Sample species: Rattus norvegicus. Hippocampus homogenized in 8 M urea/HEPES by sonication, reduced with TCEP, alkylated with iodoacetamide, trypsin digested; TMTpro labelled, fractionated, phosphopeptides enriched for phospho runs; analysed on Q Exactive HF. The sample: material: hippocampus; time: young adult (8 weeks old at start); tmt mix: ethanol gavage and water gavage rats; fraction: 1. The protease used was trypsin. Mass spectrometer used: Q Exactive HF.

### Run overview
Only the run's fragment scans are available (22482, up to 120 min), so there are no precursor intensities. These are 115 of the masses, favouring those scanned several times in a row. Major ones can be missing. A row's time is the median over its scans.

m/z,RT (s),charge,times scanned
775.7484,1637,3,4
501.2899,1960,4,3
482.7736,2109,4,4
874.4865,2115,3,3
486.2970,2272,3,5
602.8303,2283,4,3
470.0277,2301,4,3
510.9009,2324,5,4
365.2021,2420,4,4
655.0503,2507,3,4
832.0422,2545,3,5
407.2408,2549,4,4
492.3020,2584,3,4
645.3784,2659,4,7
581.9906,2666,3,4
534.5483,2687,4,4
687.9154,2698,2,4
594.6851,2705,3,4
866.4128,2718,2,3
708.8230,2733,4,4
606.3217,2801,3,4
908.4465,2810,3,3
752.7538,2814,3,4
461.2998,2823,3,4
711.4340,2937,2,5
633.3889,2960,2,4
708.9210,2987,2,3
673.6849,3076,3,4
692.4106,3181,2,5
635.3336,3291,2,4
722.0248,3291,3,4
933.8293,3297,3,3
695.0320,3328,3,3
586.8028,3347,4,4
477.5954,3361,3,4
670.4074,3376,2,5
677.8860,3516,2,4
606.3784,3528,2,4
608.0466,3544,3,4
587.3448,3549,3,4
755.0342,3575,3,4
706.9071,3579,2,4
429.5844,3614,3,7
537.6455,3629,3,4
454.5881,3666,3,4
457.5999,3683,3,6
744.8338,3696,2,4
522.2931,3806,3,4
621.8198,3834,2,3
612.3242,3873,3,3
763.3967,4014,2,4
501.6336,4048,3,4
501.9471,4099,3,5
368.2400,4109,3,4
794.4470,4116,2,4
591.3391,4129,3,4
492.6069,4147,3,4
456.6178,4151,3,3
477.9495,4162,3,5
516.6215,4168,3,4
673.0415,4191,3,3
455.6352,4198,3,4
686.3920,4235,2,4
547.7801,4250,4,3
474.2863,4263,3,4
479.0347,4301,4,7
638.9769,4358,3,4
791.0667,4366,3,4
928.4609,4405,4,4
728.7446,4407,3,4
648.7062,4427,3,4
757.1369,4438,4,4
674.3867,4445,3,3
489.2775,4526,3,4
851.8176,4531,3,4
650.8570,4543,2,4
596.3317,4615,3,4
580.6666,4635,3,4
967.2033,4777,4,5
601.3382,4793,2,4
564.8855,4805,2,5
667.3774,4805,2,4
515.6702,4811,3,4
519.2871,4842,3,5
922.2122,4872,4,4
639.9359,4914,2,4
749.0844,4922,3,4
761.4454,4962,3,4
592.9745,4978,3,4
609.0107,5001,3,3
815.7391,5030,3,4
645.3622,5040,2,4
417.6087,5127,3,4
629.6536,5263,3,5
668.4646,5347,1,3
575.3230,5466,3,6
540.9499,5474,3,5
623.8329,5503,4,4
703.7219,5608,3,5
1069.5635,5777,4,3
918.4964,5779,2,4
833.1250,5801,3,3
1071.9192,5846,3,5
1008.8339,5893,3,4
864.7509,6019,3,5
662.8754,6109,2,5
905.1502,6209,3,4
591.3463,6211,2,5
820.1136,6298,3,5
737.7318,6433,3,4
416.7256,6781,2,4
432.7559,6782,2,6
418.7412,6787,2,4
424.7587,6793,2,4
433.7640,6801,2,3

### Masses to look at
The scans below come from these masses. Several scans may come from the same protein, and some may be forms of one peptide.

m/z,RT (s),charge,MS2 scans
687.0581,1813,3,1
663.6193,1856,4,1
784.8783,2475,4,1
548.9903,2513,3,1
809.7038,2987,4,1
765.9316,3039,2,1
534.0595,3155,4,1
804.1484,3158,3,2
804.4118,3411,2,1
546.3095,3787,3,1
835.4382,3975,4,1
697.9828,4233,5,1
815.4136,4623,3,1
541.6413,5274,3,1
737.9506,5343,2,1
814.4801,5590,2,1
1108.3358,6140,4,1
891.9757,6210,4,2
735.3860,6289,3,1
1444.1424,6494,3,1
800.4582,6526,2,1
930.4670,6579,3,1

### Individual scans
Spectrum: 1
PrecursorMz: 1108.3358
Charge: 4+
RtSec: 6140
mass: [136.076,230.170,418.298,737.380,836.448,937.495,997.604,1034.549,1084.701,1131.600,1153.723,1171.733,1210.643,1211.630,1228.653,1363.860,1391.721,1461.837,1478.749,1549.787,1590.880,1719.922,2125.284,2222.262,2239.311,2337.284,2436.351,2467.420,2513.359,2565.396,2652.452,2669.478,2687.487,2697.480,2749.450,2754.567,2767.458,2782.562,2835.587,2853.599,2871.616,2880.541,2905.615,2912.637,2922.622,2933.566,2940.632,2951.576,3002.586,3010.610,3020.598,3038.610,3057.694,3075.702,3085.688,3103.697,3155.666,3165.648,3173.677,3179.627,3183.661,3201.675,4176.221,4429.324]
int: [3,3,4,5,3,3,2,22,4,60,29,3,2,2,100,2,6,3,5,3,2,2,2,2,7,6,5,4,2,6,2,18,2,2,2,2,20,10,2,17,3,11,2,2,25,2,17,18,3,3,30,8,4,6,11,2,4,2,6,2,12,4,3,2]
Peak labels: Imm-Y 136.076, b1 418.298, y7 737.380, y8 836.448, y9 937.495, y10 1034.549, b4 1084.701, y11 1131.600, b5-H3PO4 1153.723, y12-H2O 1210.643, y12-NH3 1211.630, y12 1228.653, b7-H3PO4 1363.860, y13 1391.721, b7 1461.837, y14 1478.749, y15 1549.787, b8 1590.880, b9 1719.922, b11-H3PO4 2125.284, y27 3179.627
Proposed peptide: [TMTpro]-ISK[TMTpro]FS[Phospho]PIEEAK[TMTpro]DVESDLASYPPPTVSSSLTSR
Certainty: 0.98
From: Protein bassoon (Bsn, O88778)

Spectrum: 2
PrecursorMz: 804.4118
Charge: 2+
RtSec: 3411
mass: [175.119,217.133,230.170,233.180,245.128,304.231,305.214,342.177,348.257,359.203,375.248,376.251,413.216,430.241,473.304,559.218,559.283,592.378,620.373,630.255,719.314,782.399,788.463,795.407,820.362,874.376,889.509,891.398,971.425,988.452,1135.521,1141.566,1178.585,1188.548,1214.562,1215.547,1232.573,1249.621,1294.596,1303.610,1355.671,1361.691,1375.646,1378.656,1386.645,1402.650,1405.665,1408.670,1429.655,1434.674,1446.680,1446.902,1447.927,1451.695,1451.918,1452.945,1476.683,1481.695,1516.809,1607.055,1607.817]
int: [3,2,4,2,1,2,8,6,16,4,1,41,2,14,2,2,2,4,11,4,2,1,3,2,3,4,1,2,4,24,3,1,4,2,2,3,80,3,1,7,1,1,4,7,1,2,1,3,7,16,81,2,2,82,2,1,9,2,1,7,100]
Peak labels: y1 175.119, tag ion 305.214, y3-NH3 342.177, a1 348.257, y3 359.203, b1 376.251, y4-NH3 413.216, y4 430.241, b2 473.304, int PATC[Carbamidomethyl]E 559.218, y5 559.283, a3 592.378, b3 620.373, int PATC[Carbamidomethyl]EA 630.255, y6 719.314, b5 788.463, parent-H2O++ 795.407, y7 820.362, y8-NH3 874.376, b6 889.509, y8 891.398, y9-NH3 971.425, y9 988.452, y10 1135.521, b8 1178.585, y11-H2O 1214.562, y11-NH3 1215.547, y11 1232.573, b9 1249.621, parent 1607.817
Proposed peptide: [TMTpro]-APFPATC[Carbamidomethyl]EAPSR
Certainty: 0.99
From: Protein bassoon (Bsn, O88778)

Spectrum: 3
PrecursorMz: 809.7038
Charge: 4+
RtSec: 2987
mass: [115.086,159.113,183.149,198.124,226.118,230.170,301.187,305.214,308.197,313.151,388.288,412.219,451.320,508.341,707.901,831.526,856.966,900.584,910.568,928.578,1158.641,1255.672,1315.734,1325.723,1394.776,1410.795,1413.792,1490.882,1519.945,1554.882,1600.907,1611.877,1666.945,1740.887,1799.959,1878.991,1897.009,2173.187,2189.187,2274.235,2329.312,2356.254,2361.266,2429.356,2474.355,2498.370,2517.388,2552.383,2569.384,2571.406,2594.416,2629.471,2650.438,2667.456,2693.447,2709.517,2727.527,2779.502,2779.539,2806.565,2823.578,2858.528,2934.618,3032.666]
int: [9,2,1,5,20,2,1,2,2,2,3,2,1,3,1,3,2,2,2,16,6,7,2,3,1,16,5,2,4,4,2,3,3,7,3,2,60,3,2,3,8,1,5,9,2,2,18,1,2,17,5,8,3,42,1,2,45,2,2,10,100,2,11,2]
Peak labels: a2 159.113, int PAG 226.118, tag ion 305.214, int PPL 308.197, int SPQ 313.151, b4 412.219, y1 451.320, y2 508.341, int PLSTK[TMTpro] 831.526, y14++ 856.966, int PPLSTK[TMTpro] 928.578, y9 1158.641, y20++ 1315.734, y11-NH3 1394.776, y13 1611.877, y15 1799.959, y16-H2O 1878.991, y16 1897.009, y17 2329.312, y19 2517.388, y21-H2O 2709.517, y21 2727.527, y22-H2O 2806.565, y23-H2O 2934.618, y24-NH3 3032.666
Proposed peptide: VSPQPPLSTK[TMTpro]PSTAEPRPPAGEAQGK[TMTpro]
Certainty: 0.90
From: Protein bassoon (Bsn, O88778)

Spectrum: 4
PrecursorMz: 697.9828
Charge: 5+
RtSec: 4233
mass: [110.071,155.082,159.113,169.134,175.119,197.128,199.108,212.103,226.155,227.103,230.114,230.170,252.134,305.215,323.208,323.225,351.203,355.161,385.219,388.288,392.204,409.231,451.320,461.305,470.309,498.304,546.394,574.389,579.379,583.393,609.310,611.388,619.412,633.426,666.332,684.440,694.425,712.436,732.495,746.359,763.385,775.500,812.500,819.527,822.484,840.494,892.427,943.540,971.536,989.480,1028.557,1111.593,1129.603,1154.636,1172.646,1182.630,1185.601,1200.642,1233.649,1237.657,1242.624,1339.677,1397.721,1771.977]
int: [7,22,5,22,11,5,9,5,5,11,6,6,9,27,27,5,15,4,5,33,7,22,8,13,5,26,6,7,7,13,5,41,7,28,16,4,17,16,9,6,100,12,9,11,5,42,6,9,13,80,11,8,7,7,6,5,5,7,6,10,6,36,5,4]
Peak labels: Imm-H 110.071, int PG 155.082, int PV-CO 169.134, y1 175.119, int PV 197.128, int PE-CO 199.108, int TQ-H2O 212.103, int PE 227.103, int TQ 230.114, int PGP 252.134, tag ion 305.215, int PGPV 351.203, int EPGA 355.161, b3 385.219, y3-NH3 392.204, y3 409.231, a4 470.309, b4 498.304, int LK[TMTpro] 546.394, a5 583.393, y5 609.310, b5 611.388, int SLK[TMTpro] 633.426, y6 666.332, a6 684.440, b6-H2O 694.425, b6 712.436, int VSLK[TMTpro] 732.495, y7-NH3 746.359, y7 763.385, a7 812.500, b7-H2O 822.484, b7 840.494, y8 892.427, a8 943.540, b8 971.536, y9 989.480, b9 1028.557, b10-H2O 1111.593, b10 1129.603, a11 1172.646, b11-H2O 1182.630, y11 1185.601, b11 1200.642, y12 1242.624, y13 1339.677, b13-H2O 1397.721, y14 1771.977
Proposed peptide: RDILITQMGTAQSVSLK[TMTpro]PGPVPEPGAEPHR
Certainty: 0.99
From: Protein bassoon (Bsn, O88778)

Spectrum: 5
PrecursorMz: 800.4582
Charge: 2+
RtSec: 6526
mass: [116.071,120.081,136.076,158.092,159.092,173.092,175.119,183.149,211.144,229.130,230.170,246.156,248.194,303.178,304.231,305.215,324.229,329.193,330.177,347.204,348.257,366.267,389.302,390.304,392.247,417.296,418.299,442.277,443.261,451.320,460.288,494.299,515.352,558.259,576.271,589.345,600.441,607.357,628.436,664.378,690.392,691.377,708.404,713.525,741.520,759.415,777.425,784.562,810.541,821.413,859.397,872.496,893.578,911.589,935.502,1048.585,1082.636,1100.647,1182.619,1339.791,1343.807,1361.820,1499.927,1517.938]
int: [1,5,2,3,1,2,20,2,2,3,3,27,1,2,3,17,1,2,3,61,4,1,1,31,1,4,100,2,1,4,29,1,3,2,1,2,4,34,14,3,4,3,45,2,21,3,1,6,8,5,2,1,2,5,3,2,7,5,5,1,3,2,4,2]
Peak labels: Imm-F 120.081, y1-NH3 158.092, int TA 173.092, y1 175.119, int PI-CO 183.149, int PI 211.144, y2-NH3 229.130, y2 246.156, tag ion 305.215, int PIL 324.229, y3-H2O 329.193, y3-NH3 330.177, y3 347.204, a1 390.304, b1 418.299, y4-H2O 442.277, y4-NH3 443.261, y4 460.288, b2 515.352, int PILC[Trioxidation]T 576.271, y5-H2O 589.345, a3 600.441, y5 607.357, b3 628.436, y6-H2O 690.392, y6-NH3 691.377, y6 708.404, a4 713.525, b4 741.520, y7 859.397, y10 1182.619
Proposed peptide: [TMTpro]-IPILC[Trioxidation]TFLTAR
Certainty: 0.90
From: Neurochondrin (Ncdn, O35095)

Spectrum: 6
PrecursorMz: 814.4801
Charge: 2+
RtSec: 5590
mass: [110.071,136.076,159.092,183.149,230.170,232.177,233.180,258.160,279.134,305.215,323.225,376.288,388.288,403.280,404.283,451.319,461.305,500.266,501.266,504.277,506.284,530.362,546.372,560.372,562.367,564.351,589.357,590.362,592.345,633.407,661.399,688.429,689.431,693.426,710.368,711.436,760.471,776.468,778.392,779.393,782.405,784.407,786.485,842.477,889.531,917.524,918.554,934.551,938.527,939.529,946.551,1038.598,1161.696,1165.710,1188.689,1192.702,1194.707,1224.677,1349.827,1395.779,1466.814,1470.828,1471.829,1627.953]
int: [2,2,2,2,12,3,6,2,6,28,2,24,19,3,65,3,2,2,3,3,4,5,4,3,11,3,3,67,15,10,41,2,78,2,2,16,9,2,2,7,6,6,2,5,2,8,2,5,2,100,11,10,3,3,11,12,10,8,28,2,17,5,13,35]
Peak labels: Imm-Y 136.076, Imm-W 159.092, y2 279.134, tag ion 305.215, a1 376.288, b1 404.283, int K[TMTpro]P 530.362, a2 562.367, int MK[TMTpro] 564.351, b2 590.362, int PMK[TMTpro] 661.399, b3 689.431, y3-H2O 693.426, y3 711.436, int VPMK[TMTpro] 760.471, b4 786.485, y4 842.477, a5 889.531, b5 917.524, y5 939.529, y6 1038.598, y7 1224.677, b6 1349.827, parent 1627.953
Proposed peptide: [TMTpro]-VWVPMK[TMTpro]PY
Certainty: 0.99
From: ATP synthase subunit ATP5MPL, mitochondrial (Atp5mpl, D3Z9R8)

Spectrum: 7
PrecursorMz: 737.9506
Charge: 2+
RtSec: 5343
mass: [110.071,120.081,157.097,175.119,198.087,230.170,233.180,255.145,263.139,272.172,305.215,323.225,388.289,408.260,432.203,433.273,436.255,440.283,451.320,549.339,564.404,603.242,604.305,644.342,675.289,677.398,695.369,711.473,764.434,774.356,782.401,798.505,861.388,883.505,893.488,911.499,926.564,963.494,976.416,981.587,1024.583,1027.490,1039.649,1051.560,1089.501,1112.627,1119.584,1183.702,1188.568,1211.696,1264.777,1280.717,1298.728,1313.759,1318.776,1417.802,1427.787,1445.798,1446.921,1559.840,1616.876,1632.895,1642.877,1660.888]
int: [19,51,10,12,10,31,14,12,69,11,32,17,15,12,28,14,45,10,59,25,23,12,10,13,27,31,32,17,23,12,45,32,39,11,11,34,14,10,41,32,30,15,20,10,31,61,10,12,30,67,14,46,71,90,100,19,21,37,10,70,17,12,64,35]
Peak labels: Imm-F 120.081, tag ion 305.215, a1 408.260, b1 436.255, y1 451.320, b2 549.339, y2 564.404, b3 677.398, y3 711.473, b4 764.434, y4 798.505, a5 883.505, b5-H2O 893.488, b5 911.499, y5 926.564, b6 1024.583, y6 1039.649
Proposed peptide: [TMTpro]-MLQSFIK[TMTpro]
Certainty: 0.99
From: ATP synthase subunit ATP5MPL, mitochondrial (Atp5mpl, D3Z9R8)

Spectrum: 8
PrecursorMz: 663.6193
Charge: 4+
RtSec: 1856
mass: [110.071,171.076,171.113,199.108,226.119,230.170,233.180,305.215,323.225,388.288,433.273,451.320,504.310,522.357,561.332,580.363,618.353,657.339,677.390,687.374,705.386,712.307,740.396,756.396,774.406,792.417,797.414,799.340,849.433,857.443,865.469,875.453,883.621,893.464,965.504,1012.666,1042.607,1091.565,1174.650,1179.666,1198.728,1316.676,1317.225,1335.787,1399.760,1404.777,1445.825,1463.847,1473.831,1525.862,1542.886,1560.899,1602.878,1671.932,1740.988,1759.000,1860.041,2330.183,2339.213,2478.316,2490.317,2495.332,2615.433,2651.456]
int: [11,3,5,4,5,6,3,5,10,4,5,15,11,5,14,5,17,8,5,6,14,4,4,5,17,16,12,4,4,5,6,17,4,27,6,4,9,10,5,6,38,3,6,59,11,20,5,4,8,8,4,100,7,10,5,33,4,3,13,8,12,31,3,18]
Peak labels: Imm-H 110.071, int TP-CO 171.113, int TP 199.108, int PQ 226.119, tag ion 305.215, b2 433.273, y1 451.320, b3 504.310, b4 561.332, b5 618.353, a6 677.390, b6-H2O 687.374, b6 705.386, y16+++ 740.396, b7-H2O 774.406, b7 792.417, a8 865.469, b8-H2O 875.453, y2 883.621, b8 893.464, y3 1012.666, b10 1091.565, y5 1198.728, b12 1316.676, y6 1335.787, y7-H2O 1445.825, y7 1463.847, y8-H2O 1542.886, y8 1560.899, y10-H2O 1740.988, y10 1759.000, y11 1860.041, parent 2651.456
Proposed peptide: [TMTpro]-GAAGGSSTPTPQHGEEK[TMTpro]K[TMTpro]
Certainty: 0.99
From: ProSAPiP1 protein, isoform CRA_a (Prosapip1, A6HQA3)

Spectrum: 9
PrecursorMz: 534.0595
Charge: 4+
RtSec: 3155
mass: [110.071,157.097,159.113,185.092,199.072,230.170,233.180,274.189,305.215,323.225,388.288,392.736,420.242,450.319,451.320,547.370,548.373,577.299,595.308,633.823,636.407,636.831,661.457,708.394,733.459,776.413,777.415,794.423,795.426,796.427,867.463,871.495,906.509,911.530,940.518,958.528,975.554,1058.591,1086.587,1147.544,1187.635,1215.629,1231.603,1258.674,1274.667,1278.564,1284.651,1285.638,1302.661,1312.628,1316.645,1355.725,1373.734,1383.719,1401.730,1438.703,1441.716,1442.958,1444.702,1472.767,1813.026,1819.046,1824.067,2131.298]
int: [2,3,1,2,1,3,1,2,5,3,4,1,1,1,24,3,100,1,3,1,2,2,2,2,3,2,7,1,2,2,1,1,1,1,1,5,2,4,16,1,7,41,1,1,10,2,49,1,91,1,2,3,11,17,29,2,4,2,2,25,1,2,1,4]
Peak labels: tag ion 305.215, b4++ 392.736, y1 451.320, y2 548.373, y3 661.457, b5 871.495, b6-H2O 940.518, b6 958.528, a7 1058.591, b7 1086.587, a8 1187.635, b8 1215.629, a9 1274.667, b9-H2O 1284.651, b9-NH3 1285.638, b9 1302.661, a10 1373.734, b10-H2O 1383.719, b10 1401.730, b11 1472.767
Proposed peptide: [TMTpro]-PRPESSQESVALPK[TMTpro]
Certainty: 0.98
From: Protein bassoon (Bsn, O88778)

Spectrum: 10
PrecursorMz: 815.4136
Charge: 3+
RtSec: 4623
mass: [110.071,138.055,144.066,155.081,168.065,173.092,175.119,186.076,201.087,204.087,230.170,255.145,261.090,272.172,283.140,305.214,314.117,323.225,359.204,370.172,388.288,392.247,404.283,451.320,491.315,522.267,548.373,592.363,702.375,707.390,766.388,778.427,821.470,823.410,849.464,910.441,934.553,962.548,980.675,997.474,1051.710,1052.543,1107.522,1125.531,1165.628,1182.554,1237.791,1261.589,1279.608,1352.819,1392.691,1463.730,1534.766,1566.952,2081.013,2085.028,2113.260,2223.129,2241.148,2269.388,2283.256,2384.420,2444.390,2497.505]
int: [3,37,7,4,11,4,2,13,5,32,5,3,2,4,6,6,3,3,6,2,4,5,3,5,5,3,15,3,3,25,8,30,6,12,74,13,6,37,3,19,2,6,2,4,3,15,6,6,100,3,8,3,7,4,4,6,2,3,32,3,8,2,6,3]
Peak labels: ox HexNAc fragment 138.055, ox HexNAc fragment 144.066, int PG 155.081, ox HexNAc-2H2O 168.065, y1 175.119, ox HexNAc-H2O 186.076, ox HexNAc 204.087, y2-NH3 255.145, y2 272.172, int PGQ 283.140, tag ion 305.214, y3 359.204, int PGQS 370.172, b1 392.247, b2 491.315, y4 522.267, b3 592.363, b4 707.390, y6 766.388, b5 778.427, a6 821.470, y7 823.410, b6 849.464, y8 910.441, a7 934.553, b7 962.548, y9 997.474, y10-H2O 1107.522, y10 1125.531, y11 1182.554, y12-H2O 1261.589, y12 1279.608, y13 1392.691, y14 1463.730, y15 1534.766, Y0 2241.148
Proposed peptide: [TMTpro]-SVTDAALPGQSSGPFYSPR with O-linked sugar of composition HexNAc1 (+203.079 Da) (unlocalised)
Certainty: 0.90
From: Protein bassoon (Bsn, O88778)

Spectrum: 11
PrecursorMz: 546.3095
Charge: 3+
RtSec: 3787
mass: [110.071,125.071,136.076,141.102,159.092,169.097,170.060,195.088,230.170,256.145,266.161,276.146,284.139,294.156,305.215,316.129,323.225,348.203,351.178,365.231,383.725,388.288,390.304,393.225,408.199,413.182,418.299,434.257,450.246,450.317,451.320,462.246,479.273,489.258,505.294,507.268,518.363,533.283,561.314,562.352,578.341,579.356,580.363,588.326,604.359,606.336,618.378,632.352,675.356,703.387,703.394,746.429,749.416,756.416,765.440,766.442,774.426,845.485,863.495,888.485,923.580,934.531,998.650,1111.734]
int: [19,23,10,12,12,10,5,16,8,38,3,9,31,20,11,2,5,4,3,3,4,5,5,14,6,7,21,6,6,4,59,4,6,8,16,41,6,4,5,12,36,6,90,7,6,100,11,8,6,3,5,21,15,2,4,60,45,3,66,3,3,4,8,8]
Peak labels: Imm-H 110.071, int PA-CO 141.102, Imm-W 159.092, int PA 169.097, b2 195.088, int PW-CO 256.145, a3 266.161, b3-H2O 276.146, int PW 284.139, b3 294.156, tag ion 305.215, int WE 316.129, a4 365.231, y3++ 383.725, b4 393.225, int PWE 413.182, b5 450.246, y1 451.320, a6 479.273, b6-H2O 489.258, b6 507.268, y2-H2O 562.352, a7 578.341, y2 580.363, b7-H2O 588.326, b7 606.336, b8 703.387, a9 746.429, y3-NH3 749.416, b9-H2O 756.416, y3 766.442, b9 774.426, y4-H2O 845.485, y4 863.495, y5 934.531
Proposed peptide: HGVVGGVPAPWEK[TMTpro]
Certainty: 0.99
From: Glutamate receptor ionotropic, NMDA 2B (Grin2b, Q00960)

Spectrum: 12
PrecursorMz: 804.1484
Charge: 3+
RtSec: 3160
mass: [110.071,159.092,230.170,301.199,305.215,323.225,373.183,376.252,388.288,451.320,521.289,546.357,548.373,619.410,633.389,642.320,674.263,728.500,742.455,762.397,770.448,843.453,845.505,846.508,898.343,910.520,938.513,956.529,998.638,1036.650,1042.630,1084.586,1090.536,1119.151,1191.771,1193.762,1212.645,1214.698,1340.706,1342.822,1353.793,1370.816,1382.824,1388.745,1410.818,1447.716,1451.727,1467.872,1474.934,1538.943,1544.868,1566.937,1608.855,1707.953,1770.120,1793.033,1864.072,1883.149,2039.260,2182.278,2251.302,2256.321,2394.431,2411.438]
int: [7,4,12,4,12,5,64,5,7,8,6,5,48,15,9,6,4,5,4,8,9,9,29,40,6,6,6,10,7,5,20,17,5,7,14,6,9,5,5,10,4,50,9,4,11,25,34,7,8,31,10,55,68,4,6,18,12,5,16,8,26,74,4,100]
Peak labels: tag ion 305.215, b3 373.183, y1 451.320, y2 548.373, y3 619.410, b6 642.320, y5 845.505, y16-NH3++ 1119.151
Proposed peptide: RTDPATPVVK[TMTpro]PVPEAPK[TMTpro]
Certainty: 0.85
From: Protein bassoon (Bsn, O88778)

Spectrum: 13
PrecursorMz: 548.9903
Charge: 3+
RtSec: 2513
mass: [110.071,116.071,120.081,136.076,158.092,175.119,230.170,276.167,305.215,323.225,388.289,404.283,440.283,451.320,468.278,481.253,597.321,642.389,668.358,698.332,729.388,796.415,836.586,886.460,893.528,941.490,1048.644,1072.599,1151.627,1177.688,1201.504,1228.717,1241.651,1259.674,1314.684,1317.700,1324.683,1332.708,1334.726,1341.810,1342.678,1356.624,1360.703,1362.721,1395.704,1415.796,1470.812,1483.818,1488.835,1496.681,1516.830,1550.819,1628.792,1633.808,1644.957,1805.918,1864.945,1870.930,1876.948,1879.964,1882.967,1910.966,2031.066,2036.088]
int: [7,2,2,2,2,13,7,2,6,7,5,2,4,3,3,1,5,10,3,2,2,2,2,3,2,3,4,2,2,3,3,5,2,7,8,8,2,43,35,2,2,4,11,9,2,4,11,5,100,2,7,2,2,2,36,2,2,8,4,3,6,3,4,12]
Peak labels: Imm-Y 136.076, y1-NH3 158.092, y1 175.119, tag ion 305.215, a1 440.283, b1 468.278, b2 597.321, b3 668.358, b4 796.415, y6 1048.644, y7 1177.688, b5 1228.717, b6 1341.810, parent 1644.957
Proposed peptide: [TMTpro]-YEAQK[TMTpro]LER
Certainty: 0.90
From: Cytosolic acyl coenzyme A thioester hydrolase (Acot7, Q64559)

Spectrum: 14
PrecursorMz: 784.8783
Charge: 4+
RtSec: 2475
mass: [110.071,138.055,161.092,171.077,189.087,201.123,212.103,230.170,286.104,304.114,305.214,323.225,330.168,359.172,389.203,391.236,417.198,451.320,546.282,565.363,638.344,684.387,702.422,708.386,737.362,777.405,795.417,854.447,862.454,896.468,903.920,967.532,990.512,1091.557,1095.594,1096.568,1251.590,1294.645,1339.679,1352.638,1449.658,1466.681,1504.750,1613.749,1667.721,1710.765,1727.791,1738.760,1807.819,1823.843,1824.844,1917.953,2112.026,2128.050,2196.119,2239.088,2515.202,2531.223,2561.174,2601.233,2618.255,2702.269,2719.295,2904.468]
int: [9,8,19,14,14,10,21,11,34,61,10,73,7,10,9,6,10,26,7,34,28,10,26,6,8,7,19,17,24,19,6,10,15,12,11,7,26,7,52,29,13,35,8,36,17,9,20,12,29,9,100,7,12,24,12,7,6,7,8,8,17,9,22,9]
Peak labels: Imm-H 110.071, tag ion 305.214, int DLT 330.168, int PNF 359.172, int SDLT 417.198, y1 451.320, y6++ 546.282, y2 565.363, y3 702.422, y4 862.454, y12-H2O++ 903.920, y5 990.512, y6 1091.557, y7 1251.590, b10-H2O 1294.645, y8 1352.638, y9-NH3 1449.658, y9 1466.681, y10 1613.749, y11-NH3 1710.765, y11 1727.791, y12-NH3 1807.819, y12 1824.844
Proposed peptide: [TMTpro]-TSDLTSTSSQPNFNTC[Carbamidomethyl]TQC[Carbamidomethyl]HNK[TMTpro]
Certainty: 0.99
From: Protein bassoon (Bsn, O88778)

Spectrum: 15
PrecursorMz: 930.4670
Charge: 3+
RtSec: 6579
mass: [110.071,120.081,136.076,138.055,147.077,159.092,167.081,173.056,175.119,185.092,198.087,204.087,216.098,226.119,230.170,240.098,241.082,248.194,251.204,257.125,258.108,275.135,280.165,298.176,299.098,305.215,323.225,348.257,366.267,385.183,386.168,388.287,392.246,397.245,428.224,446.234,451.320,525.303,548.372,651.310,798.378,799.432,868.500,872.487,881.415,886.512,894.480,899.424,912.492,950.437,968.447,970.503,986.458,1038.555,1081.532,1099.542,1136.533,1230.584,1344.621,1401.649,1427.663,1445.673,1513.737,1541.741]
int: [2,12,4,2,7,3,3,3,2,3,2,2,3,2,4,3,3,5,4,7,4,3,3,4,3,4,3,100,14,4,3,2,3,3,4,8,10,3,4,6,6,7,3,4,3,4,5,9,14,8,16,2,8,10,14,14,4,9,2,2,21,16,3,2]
Peak labels: Imm-F 120.081, y1 147.077, y2-H2O 257.125, y2-NH3 258.108, y2 275.135, int SLP-H2O 280.165, int SLP 298.176, tag ion 305.215, y3-H2O 385.183, y3-NH3 386.168, a1 392.246, int PSLV 397.245, int PSLVQ 525.303, b3 651.310, b4 798.378, y7 799.432, b5-H2O 881.415, b5 899.424, b6-H2O 968.447, b6 986.458, b7-H2O 1081.532, b7 1099.542, b8 1230.584, b9 1344.621, b10-H2O 1427.663, b10 1445.673, b11-NH3 1541.741
Proposed peptide: [TMTpro]-DAC[Carbamidomethyl]FTSLMNTLMTSLPSLVQQQ
Certainty: 0.99
From: Neurochondrin (Ncdn, O35095)

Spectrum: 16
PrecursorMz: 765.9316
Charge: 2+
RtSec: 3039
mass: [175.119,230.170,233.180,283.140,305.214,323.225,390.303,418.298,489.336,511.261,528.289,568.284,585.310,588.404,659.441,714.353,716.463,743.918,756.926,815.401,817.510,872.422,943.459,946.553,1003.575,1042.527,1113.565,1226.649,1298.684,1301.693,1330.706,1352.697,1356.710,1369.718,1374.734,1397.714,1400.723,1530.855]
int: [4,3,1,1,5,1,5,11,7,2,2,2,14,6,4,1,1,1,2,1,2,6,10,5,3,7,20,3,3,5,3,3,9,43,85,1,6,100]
Peak labels: y1 175.119, int PGQ 283.140, tag ion 305.214, a1 390.303, b1 418.298, b2 489.336, y5-NH3 511.261, y5 528.289, y6-NH3 568.284, y6 585.310, b3 588.404, b4 659.441, y7 714.353, b5 716.463, parent-H2O++ 756.926, y8 815.401, b6 817.510, y9 872.422, y10 943.459, b7 946.553, b8 1003.575, y11 1042.527, y12 1113.565, parent 1530.855
Proposed peptide: [TMTpro]-IAVAGTEGPGQAR
Certainty: 0.99
From: Protein bassoon (Bsn, O88778)

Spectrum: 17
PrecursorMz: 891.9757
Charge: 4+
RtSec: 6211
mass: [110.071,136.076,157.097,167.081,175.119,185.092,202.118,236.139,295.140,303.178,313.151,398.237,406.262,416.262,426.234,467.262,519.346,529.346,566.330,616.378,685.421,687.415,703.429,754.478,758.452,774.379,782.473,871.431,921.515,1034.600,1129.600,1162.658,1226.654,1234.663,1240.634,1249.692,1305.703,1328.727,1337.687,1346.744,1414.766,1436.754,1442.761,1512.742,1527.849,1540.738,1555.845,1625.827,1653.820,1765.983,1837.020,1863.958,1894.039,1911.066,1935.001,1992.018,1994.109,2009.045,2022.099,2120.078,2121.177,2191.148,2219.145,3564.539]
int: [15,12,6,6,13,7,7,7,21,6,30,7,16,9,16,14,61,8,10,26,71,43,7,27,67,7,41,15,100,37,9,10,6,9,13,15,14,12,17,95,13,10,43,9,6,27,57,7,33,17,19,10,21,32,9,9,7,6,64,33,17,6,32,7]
Peak labels: Imm-H 110.071, Imm-Y 136.076, int PS-CO 157.097, int PS-H2O 167.081, y1 175.119, int PS 185.092, int PSQ-H2O 295.140, y2 303.178, int PSQ 313.151, b1 406.262, y3 416.262, int PSQL 426.234, int PLAGQ 467.262, b2 519.346, y4 529.346, int PLAGQV 566.330, y5 616.378, b4-H3PO4 685.421, y6 687.415, y7 758.452, b5-H3PO4 782.473, y8 921.515, y9 1034.600, y10 1162.658, b9-H3PO4 1234.663, y11 1249.692, b10-H3PO4 1305.703, y12-H2O 1328.727, y12 1346.744, b11-H3PO4 1442.761, a11 1512.742, b11 1540.738, b12-H3PO4 1555.845, a12 1625.827, b12 1653.820, b14-H3PO4 1765.983, b15-H3PO4 1837.020, b14 1863.958, b16-H3PO4 1894.039, b15 1935.001, b16 1992.018, b17-H3PO4 2022.099, b17 2120.078, b18-H3PO4 2121.177, a18 2191.148, b18 2219.145
Proposed peptide: [TMTpro]-TLPS[Phospho]PPPEEAHLPLAGQVPSQLYAASLLQR
Certainty: 0.99
From: Protein bassoon (Bsn, O88778)

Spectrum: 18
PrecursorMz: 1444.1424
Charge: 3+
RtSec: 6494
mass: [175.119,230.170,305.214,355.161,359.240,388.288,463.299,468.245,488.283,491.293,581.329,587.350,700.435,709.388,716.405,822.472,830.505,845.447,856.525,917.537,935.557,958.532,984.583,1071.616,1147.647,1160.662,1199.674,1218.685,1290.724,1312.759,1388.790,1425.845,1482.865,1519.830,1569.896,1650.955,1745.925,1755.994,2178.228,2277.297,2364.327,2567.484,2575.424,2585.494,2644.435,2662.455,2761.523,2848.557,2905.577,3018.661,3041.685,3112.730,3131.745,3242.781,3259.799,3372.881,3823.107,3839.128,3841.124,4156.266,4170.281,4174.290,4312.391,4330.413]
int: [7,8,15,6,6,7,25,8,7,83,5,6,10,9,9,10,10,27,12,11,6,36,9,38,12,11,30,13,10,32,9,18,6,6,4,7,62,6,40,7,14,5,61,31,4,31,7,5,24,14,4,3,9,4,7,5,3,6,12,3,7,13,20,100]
Peak labels: y1 175.119, tag ion 305.214, int PQE 355.161, y3 359.240, a1 463.299, int PQEL 468.245, y4 488.283, b1 491.293, int PQELL 581.329, y5 587.350, y6 700.435, int PQELLQ 709.388, b3 716.405, int PNSVK[TMTpro] 830.505, b4 845.447, y8 856.525, b5 958.532, y9 984.583, b6 1071.616, y10 1147.647, b7 1199.674, y11 1218.685, b8 1312.759, y13 1388.790, b9 1425.845, b10 1482.865, y14 1519.830, b11 1569.896, b12-H2O 1650.955, y16 1745.925, b13 1755.994, y17 2178.228, y18 2277.297, y19 2364.327, b18-H2O 2567.484, y21 2575.424, b18 2585.494, y22-H2O 2644.435, y22 2662.455, y23 2761.523, y24 2848.557, y25 2905.577, y26 3018.661, b22 3041.685, b23 3112.730, y27 3131.745, y28-NH3 3242.781, y28 3259.799, y29 3372.881, y33-NH3 3823.107, parent 4330.413
Proposed peptide: [TMTpro]-WPQELLQLLGSVSPNSVK[TMTpro]PEMVAAYQGVLVELAR
Certainty: 0.99
From: Neurochondrin (Ncdn, O35095)

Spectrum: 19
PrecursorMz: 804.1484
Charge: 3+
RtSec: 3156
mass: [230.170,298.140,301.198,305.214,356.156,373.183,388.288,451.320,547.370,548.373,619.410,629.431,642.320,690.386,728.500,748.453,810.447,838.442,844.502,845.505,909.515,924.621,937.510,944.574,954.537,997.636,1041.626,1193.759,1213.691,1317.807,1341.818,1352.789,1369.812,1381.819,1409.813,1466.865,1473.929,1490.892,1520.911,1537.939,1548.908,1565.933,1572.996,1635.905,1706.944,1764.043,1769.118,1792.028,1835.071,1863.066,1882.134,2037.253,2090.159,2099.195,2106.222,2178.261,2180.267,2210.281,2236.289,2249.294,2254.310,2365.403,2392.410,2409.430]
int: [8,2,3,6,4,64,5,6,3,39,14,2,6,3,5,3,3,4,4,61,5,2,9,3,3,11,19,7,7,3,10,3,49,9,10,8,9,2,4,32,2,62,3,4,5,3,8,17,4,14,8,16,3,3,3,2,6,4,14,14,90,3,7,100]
The same precursor as scan 12 and at about the same time. Recurring here: scan 12's b3, b6, y1, y2, y3 and y5.
Peak labels: int PEA 298.140, tag ion 305.214, b3-NH3 356.156, b3 373.183, y1 451.320, y2 548.373, y3 619.410, int VK[TMTpro]P 629.431, b6 642.320, int PVVK[TMTpro] 728.500, y4 748.453, a8 810.447, b8 838.442, y5 845.505, a9 909.515, int PVVK[TMTpro]PV 924.621, b9 937.510, y6 944.574, y7 1041.626, a10 1341.818, b10-NH3 1352.789, b10 1369.812, b11 1466.865, y8 1473.929, a12 1537.939, b12-NH3 1548.908, b12 1565.933, y9 1572.996, a14 1764.043, y11 1769.118, b14 1792.028, a15 1835.071, b15 1863.066
Proposed peptide: RTDPATPVVK[TMTpro]PVPEAPK[TMTpro]
Certainty: 0.99
From: Protein bassoon (Bsn, O88778)

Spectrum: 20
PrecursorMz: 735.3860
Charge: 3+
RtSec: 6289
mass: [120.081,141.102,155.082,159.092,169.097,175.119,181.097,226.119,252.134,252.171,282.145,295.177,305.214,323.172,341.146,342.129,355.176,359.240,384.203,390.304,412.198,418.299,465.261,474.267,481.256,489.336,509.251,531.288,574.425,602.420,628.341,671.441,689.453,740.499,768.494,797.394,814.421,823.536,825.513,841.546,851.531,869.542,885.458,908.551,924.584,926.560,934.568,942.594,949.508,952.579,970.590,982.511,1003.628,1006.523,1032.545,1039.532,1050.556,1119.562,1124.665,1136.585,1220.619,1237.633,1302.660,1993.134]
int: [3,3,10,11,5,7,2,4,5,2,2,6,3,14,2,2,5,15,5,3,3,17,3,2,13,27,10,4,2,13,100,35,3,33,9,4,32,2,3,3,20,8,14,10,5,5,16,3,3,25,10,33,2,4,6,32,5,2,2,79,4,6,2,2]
Peak labels: int PA-CO 141.102, int PG 155.082, Imm-W 159.092, int PA 169.097, y1 175.119, int GPA 226.119, int PGP 252.134, tag ion 305.214, int PGPA 323.172, int PGDA 341.146, int PAW 355.176, y3 359.240, a1 390.304, int GPAW 412.198, b1 418.299, y4 474.267, b2 489.336, int PGPAW 509.251, y5 531.288, a3 574.425, b3 602.420, y6 628.341, b4-H3PO4 671.441, b5-H3PO4 768.494, y7-NH3 797.394, y7 814.421, b6-H3PO4 869.542, y8 885.458, b6-H2O 949.508, b7-H3PO4 970.590, y9 982.511, y10 1039.532, b7-H2O 1050.556, y11-NH3 1119.562, b9-H3PO4 1124.665, y11 1136.585, y12 1237.633
Proposed peptide: [TMTpro]-LAIS[Phospho]PTTPGPAWPGDALR
Certainty: 0.95
From: Neurochondrin (Ncdn, O35095)

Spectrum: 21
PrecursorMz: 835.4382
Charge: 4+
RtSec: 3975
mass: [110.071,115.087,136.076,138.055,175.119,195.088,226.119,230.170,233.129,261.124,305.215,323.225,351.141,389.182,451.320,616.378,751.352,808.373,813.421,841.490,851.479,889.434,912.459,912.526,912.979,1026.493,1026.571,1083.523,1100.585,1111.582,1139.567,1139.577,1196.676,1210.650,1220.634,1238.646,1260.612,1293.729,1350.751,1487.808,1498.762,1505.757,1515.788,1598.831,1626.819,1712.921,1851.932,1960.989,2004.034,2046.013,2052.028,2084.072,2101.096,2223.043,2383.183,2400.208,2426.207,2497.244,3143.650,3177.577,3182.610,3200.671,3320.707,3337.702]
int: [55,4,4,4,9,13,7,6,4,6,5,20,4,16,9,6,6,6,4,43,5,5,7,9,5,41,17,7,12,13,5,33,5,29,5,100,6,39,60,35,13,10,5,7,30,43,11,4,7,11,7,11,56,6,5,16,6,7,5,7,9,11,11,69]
Peak labels: Imm-H 110.071, Imm-Y 136.076, y1 175.119, int HG 195.088, int QP 226.119, int PY-CO 233.129, int PY 261.124, tag ion 305.215, int PYQ 389.182, y6 616.378, int PYQPQH 751.352, y8 841.490, y9 912.526, b9 1026.493, y10 1026.571, y21++ 1100.585, a10 1111.582, b10 1139.577, y12 1196.676, a11 1210.650, b11-H2O 1220.634, b11 1238.646, y13 1293.729, y14 1350.751, y15 1487.808, b13 1498.762, y16-NH3 1598.831, b14 1626.819, y17 1712.921, b16 1851.932, y19 2004.034, b18 2046.013, y20-NH3 2084.072, y20 2101.096
Proposed peptide: [TMTpro]-HGGGSGGPDLVPYQPQHGPGLNAPQGLASLR
Certainty: 0.99
From: Protein bassoon (Bsn, O88778)

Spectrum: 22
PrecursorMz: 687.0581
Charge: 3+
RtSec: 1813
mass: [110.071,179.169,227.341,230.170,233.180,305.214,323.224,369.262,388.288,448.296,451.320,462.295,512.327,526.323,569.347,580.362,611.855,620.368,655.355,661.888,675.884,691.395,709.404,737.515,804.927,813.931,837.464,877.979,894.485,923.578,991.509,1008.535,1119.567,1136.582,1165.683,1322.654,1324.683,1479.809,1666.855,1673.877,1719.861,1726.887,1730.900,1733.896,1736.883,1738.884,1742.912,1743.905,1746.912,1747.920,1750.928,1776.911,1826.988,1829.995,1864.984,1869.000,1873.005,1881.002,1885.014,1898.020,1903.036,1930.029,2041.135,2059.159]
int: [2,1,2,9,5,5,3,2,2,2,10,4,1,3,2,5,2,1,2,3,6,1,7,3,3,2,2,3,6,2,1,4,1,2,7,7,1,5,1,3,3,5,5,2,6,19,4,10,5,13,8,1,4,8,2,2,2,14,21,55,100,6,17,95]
Peak labels: tag ion 305.214, b1++ 369.262, y1 451.320, b3++ 462.295, b4++ 526.323, y2 580.362, b6++ 611.855, b7++ 675.884, y3-H2O 691.395, y3 709.404, b1 737.515, b9++ 804.927, y4 837.464, y5 894.485, b3 923.578, y6-NH3 991.509, y6 1008.535, y7-NH3 1119.567, y7 1136.582, b5 1165.683, y9 1322.654, b8 1479.809, parent 2059.159
Proposed peptide: [TMTpro]-K[TMTpro]GEQNGQEEK[TMTpro]
Certainty: 0.90
From: Mothers against decapentaplegic homolog 3 (Smad3, P84025)

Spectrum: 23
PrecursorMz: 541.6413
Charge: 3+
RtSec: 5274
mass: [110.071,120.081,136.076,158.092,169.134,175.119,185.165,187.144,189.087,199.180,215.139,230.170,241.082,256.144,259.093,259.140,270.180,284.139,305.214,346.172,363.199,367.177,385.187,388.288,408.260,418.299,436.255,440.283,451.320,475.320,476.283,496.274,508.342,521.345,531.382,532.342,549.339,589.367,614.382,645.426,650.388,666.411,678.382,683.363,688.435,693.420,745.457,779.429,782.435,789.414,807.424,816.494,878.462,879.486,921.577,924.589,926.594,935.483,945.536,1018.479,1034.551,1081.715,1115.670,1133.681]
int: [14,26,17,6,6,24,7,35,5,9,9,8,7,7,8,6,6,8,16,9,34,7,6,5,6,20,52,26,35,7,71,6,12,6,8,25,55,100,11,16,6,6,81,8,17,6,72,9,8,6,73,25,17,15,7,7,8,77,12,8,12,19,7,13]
Peak labels: y1-NH3 158.092, y1 175.119, int ST 189.087, int EE-H2O 241.082, int EE 259.093, y2-NH3 259.140, int GVI 270.180, tag ion 305.214, y3-NH3 346.172, y3 363.199, a1 408.260, b1 436.255, y4 476.283, a2 521.345, b2 549.339, y5 589.367, a3 650.388, b3 678.382, y6 688.435, y7 745.457, a4 779.429, b4-H2O 789.414, b4 807.424, y8 816.494, b5 878.462, b6 935.483, y9 945.536, b7 1034.551
Proposed peptide: [TMTpro]-MIEEAGVIISTR
Certainty: 0.99
From: Cytosolic acyl coenzyme A thioester hydrolase (Acot7, Q64559)

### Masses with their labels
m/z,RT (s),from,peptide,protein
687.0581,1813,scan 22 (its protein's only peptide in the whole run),[TMTpro]-K[TMTpro]GEQNGQEEK[TMTpro],Smad3 (rests on one peptide)
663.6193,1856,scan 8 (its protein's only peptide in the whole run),[TMTpro]-GAAGGSSTPTPQHGEEK[TMTpro]K[TMTpro],Prosapip1 (rests on one peptide)
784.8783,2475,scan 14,[TMTpro]-TSDLTSTSSQPNFNTC[Carbamidomethyl]TQC[Carbamidomethyl]HNK[TMTpro],Bsn
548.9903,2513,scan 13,[TMTpro]-YEAQK[TMTpro]LER,Acot7
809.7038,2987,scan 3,VSPQPPLSTK[TMTpro]PSTAEPRPPAGEAQGK[TMTpro],Bsn
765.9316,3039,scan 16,[TMTpro]-IAVAGTEGPGQAR,Bsn
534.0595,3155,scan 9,[TMTpro]-PRPESSQESVALPK[TMTpro],Bsn
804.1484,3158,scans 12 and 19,RTDPATPVVK[TMTpro]PVPEAPK[TMTpro],Bsn
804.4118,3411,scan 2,[TMTpro]-APFPATC[Carbamidomethyl]EAPSR,Bsn
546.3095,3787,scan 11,HGVVGGVPAPWEK[TMTpro],Grin2b
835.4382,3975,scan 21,[TMTpro]-HGGGSGGPDLVPYQPQHGPGLNAPQGLASLR,Bsn
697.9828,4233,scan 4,RDILITQMGTAQSVSLK[TMTpro]PGPVPEPGAEPHR,Bsn
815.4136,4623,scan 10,"[TMTpro]-SVTDAALPGQSSGPFYSPR and O-linked sugar of composition HexNAc1 (+203.079 Da), position not fixed by the fragments",Bsn
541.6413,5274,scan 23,[TMTpro]-MIEEAGVIISTR,Acot7
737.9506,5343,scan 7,[TMTpro]-MLQSFIK[TMTpro],Atp5mpl
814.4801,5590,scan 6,[TMTpro]-VWVPMK[TMTpro]PY,Atp5mpl
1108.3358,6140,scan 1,[TMTpro]-ISK[TMTpro]FS[Phospho]PIEEAK[TMTpro]DVESDLASYPPPTVSSSLTSR,Bsn
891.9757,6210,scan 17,[TMTpro]-TLPS[Phospho]PPPEEAHLPLAGQVPSQLYAASLLQR,Bsn
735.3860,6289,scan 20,[TMTpro]-LAIS[Phospho]PTTPGPAWPGDALR,Ncdn
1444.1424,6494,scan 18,[TMTpro]-WPQELLQLLGSVSPNSVK[TMTpro]PEMVAAYQGVLVELAR,Ncdn
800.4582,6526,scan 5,[TMTpro]-IPILC[Trioxidation]TFLTAR,Ncdn
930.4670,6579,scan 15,[TMTpro]-DAC[Carbamidomethyl]FTSLMNTLMTSLPSLVQQQ,Ncdn

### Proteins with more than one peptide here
- Scans 1, 2, 3, 4, 9, 10, 12, 14, 16, 17, 19 and 21: 11 peptides of Protein bassoon (Bsn, O88778). These scans cover residues 172-193, 299-324, 638-654, 877-890, 1807-1836, 1920-1938, 2108-2138, 2469-2480, 2505-2517, 2890-2919 and 3364-3395 of its 3938 residues.
- Scans 5, 15, 18 and 20: 4 peptides of Neurochondrin (Ncdn, O35095). These scans cover residues 130-140, 445-462, 539-560 and 663-696 of its 729 residues.
- Scans 6 and 7: 2 peptides of ATP synthase subunit ATP5MPL, mitochondrial (Atp5mpl, D3Z9R8). These scans cover residues 1-7 and 9-16 of its 60 residues.
- Scans 13 and 23: 2 peptides of Cytosolic acyl coenzyme A thioester hydrolase (Acot7, Q64559). These scans cover residues 80-91 and 195-202 of its 381 residues.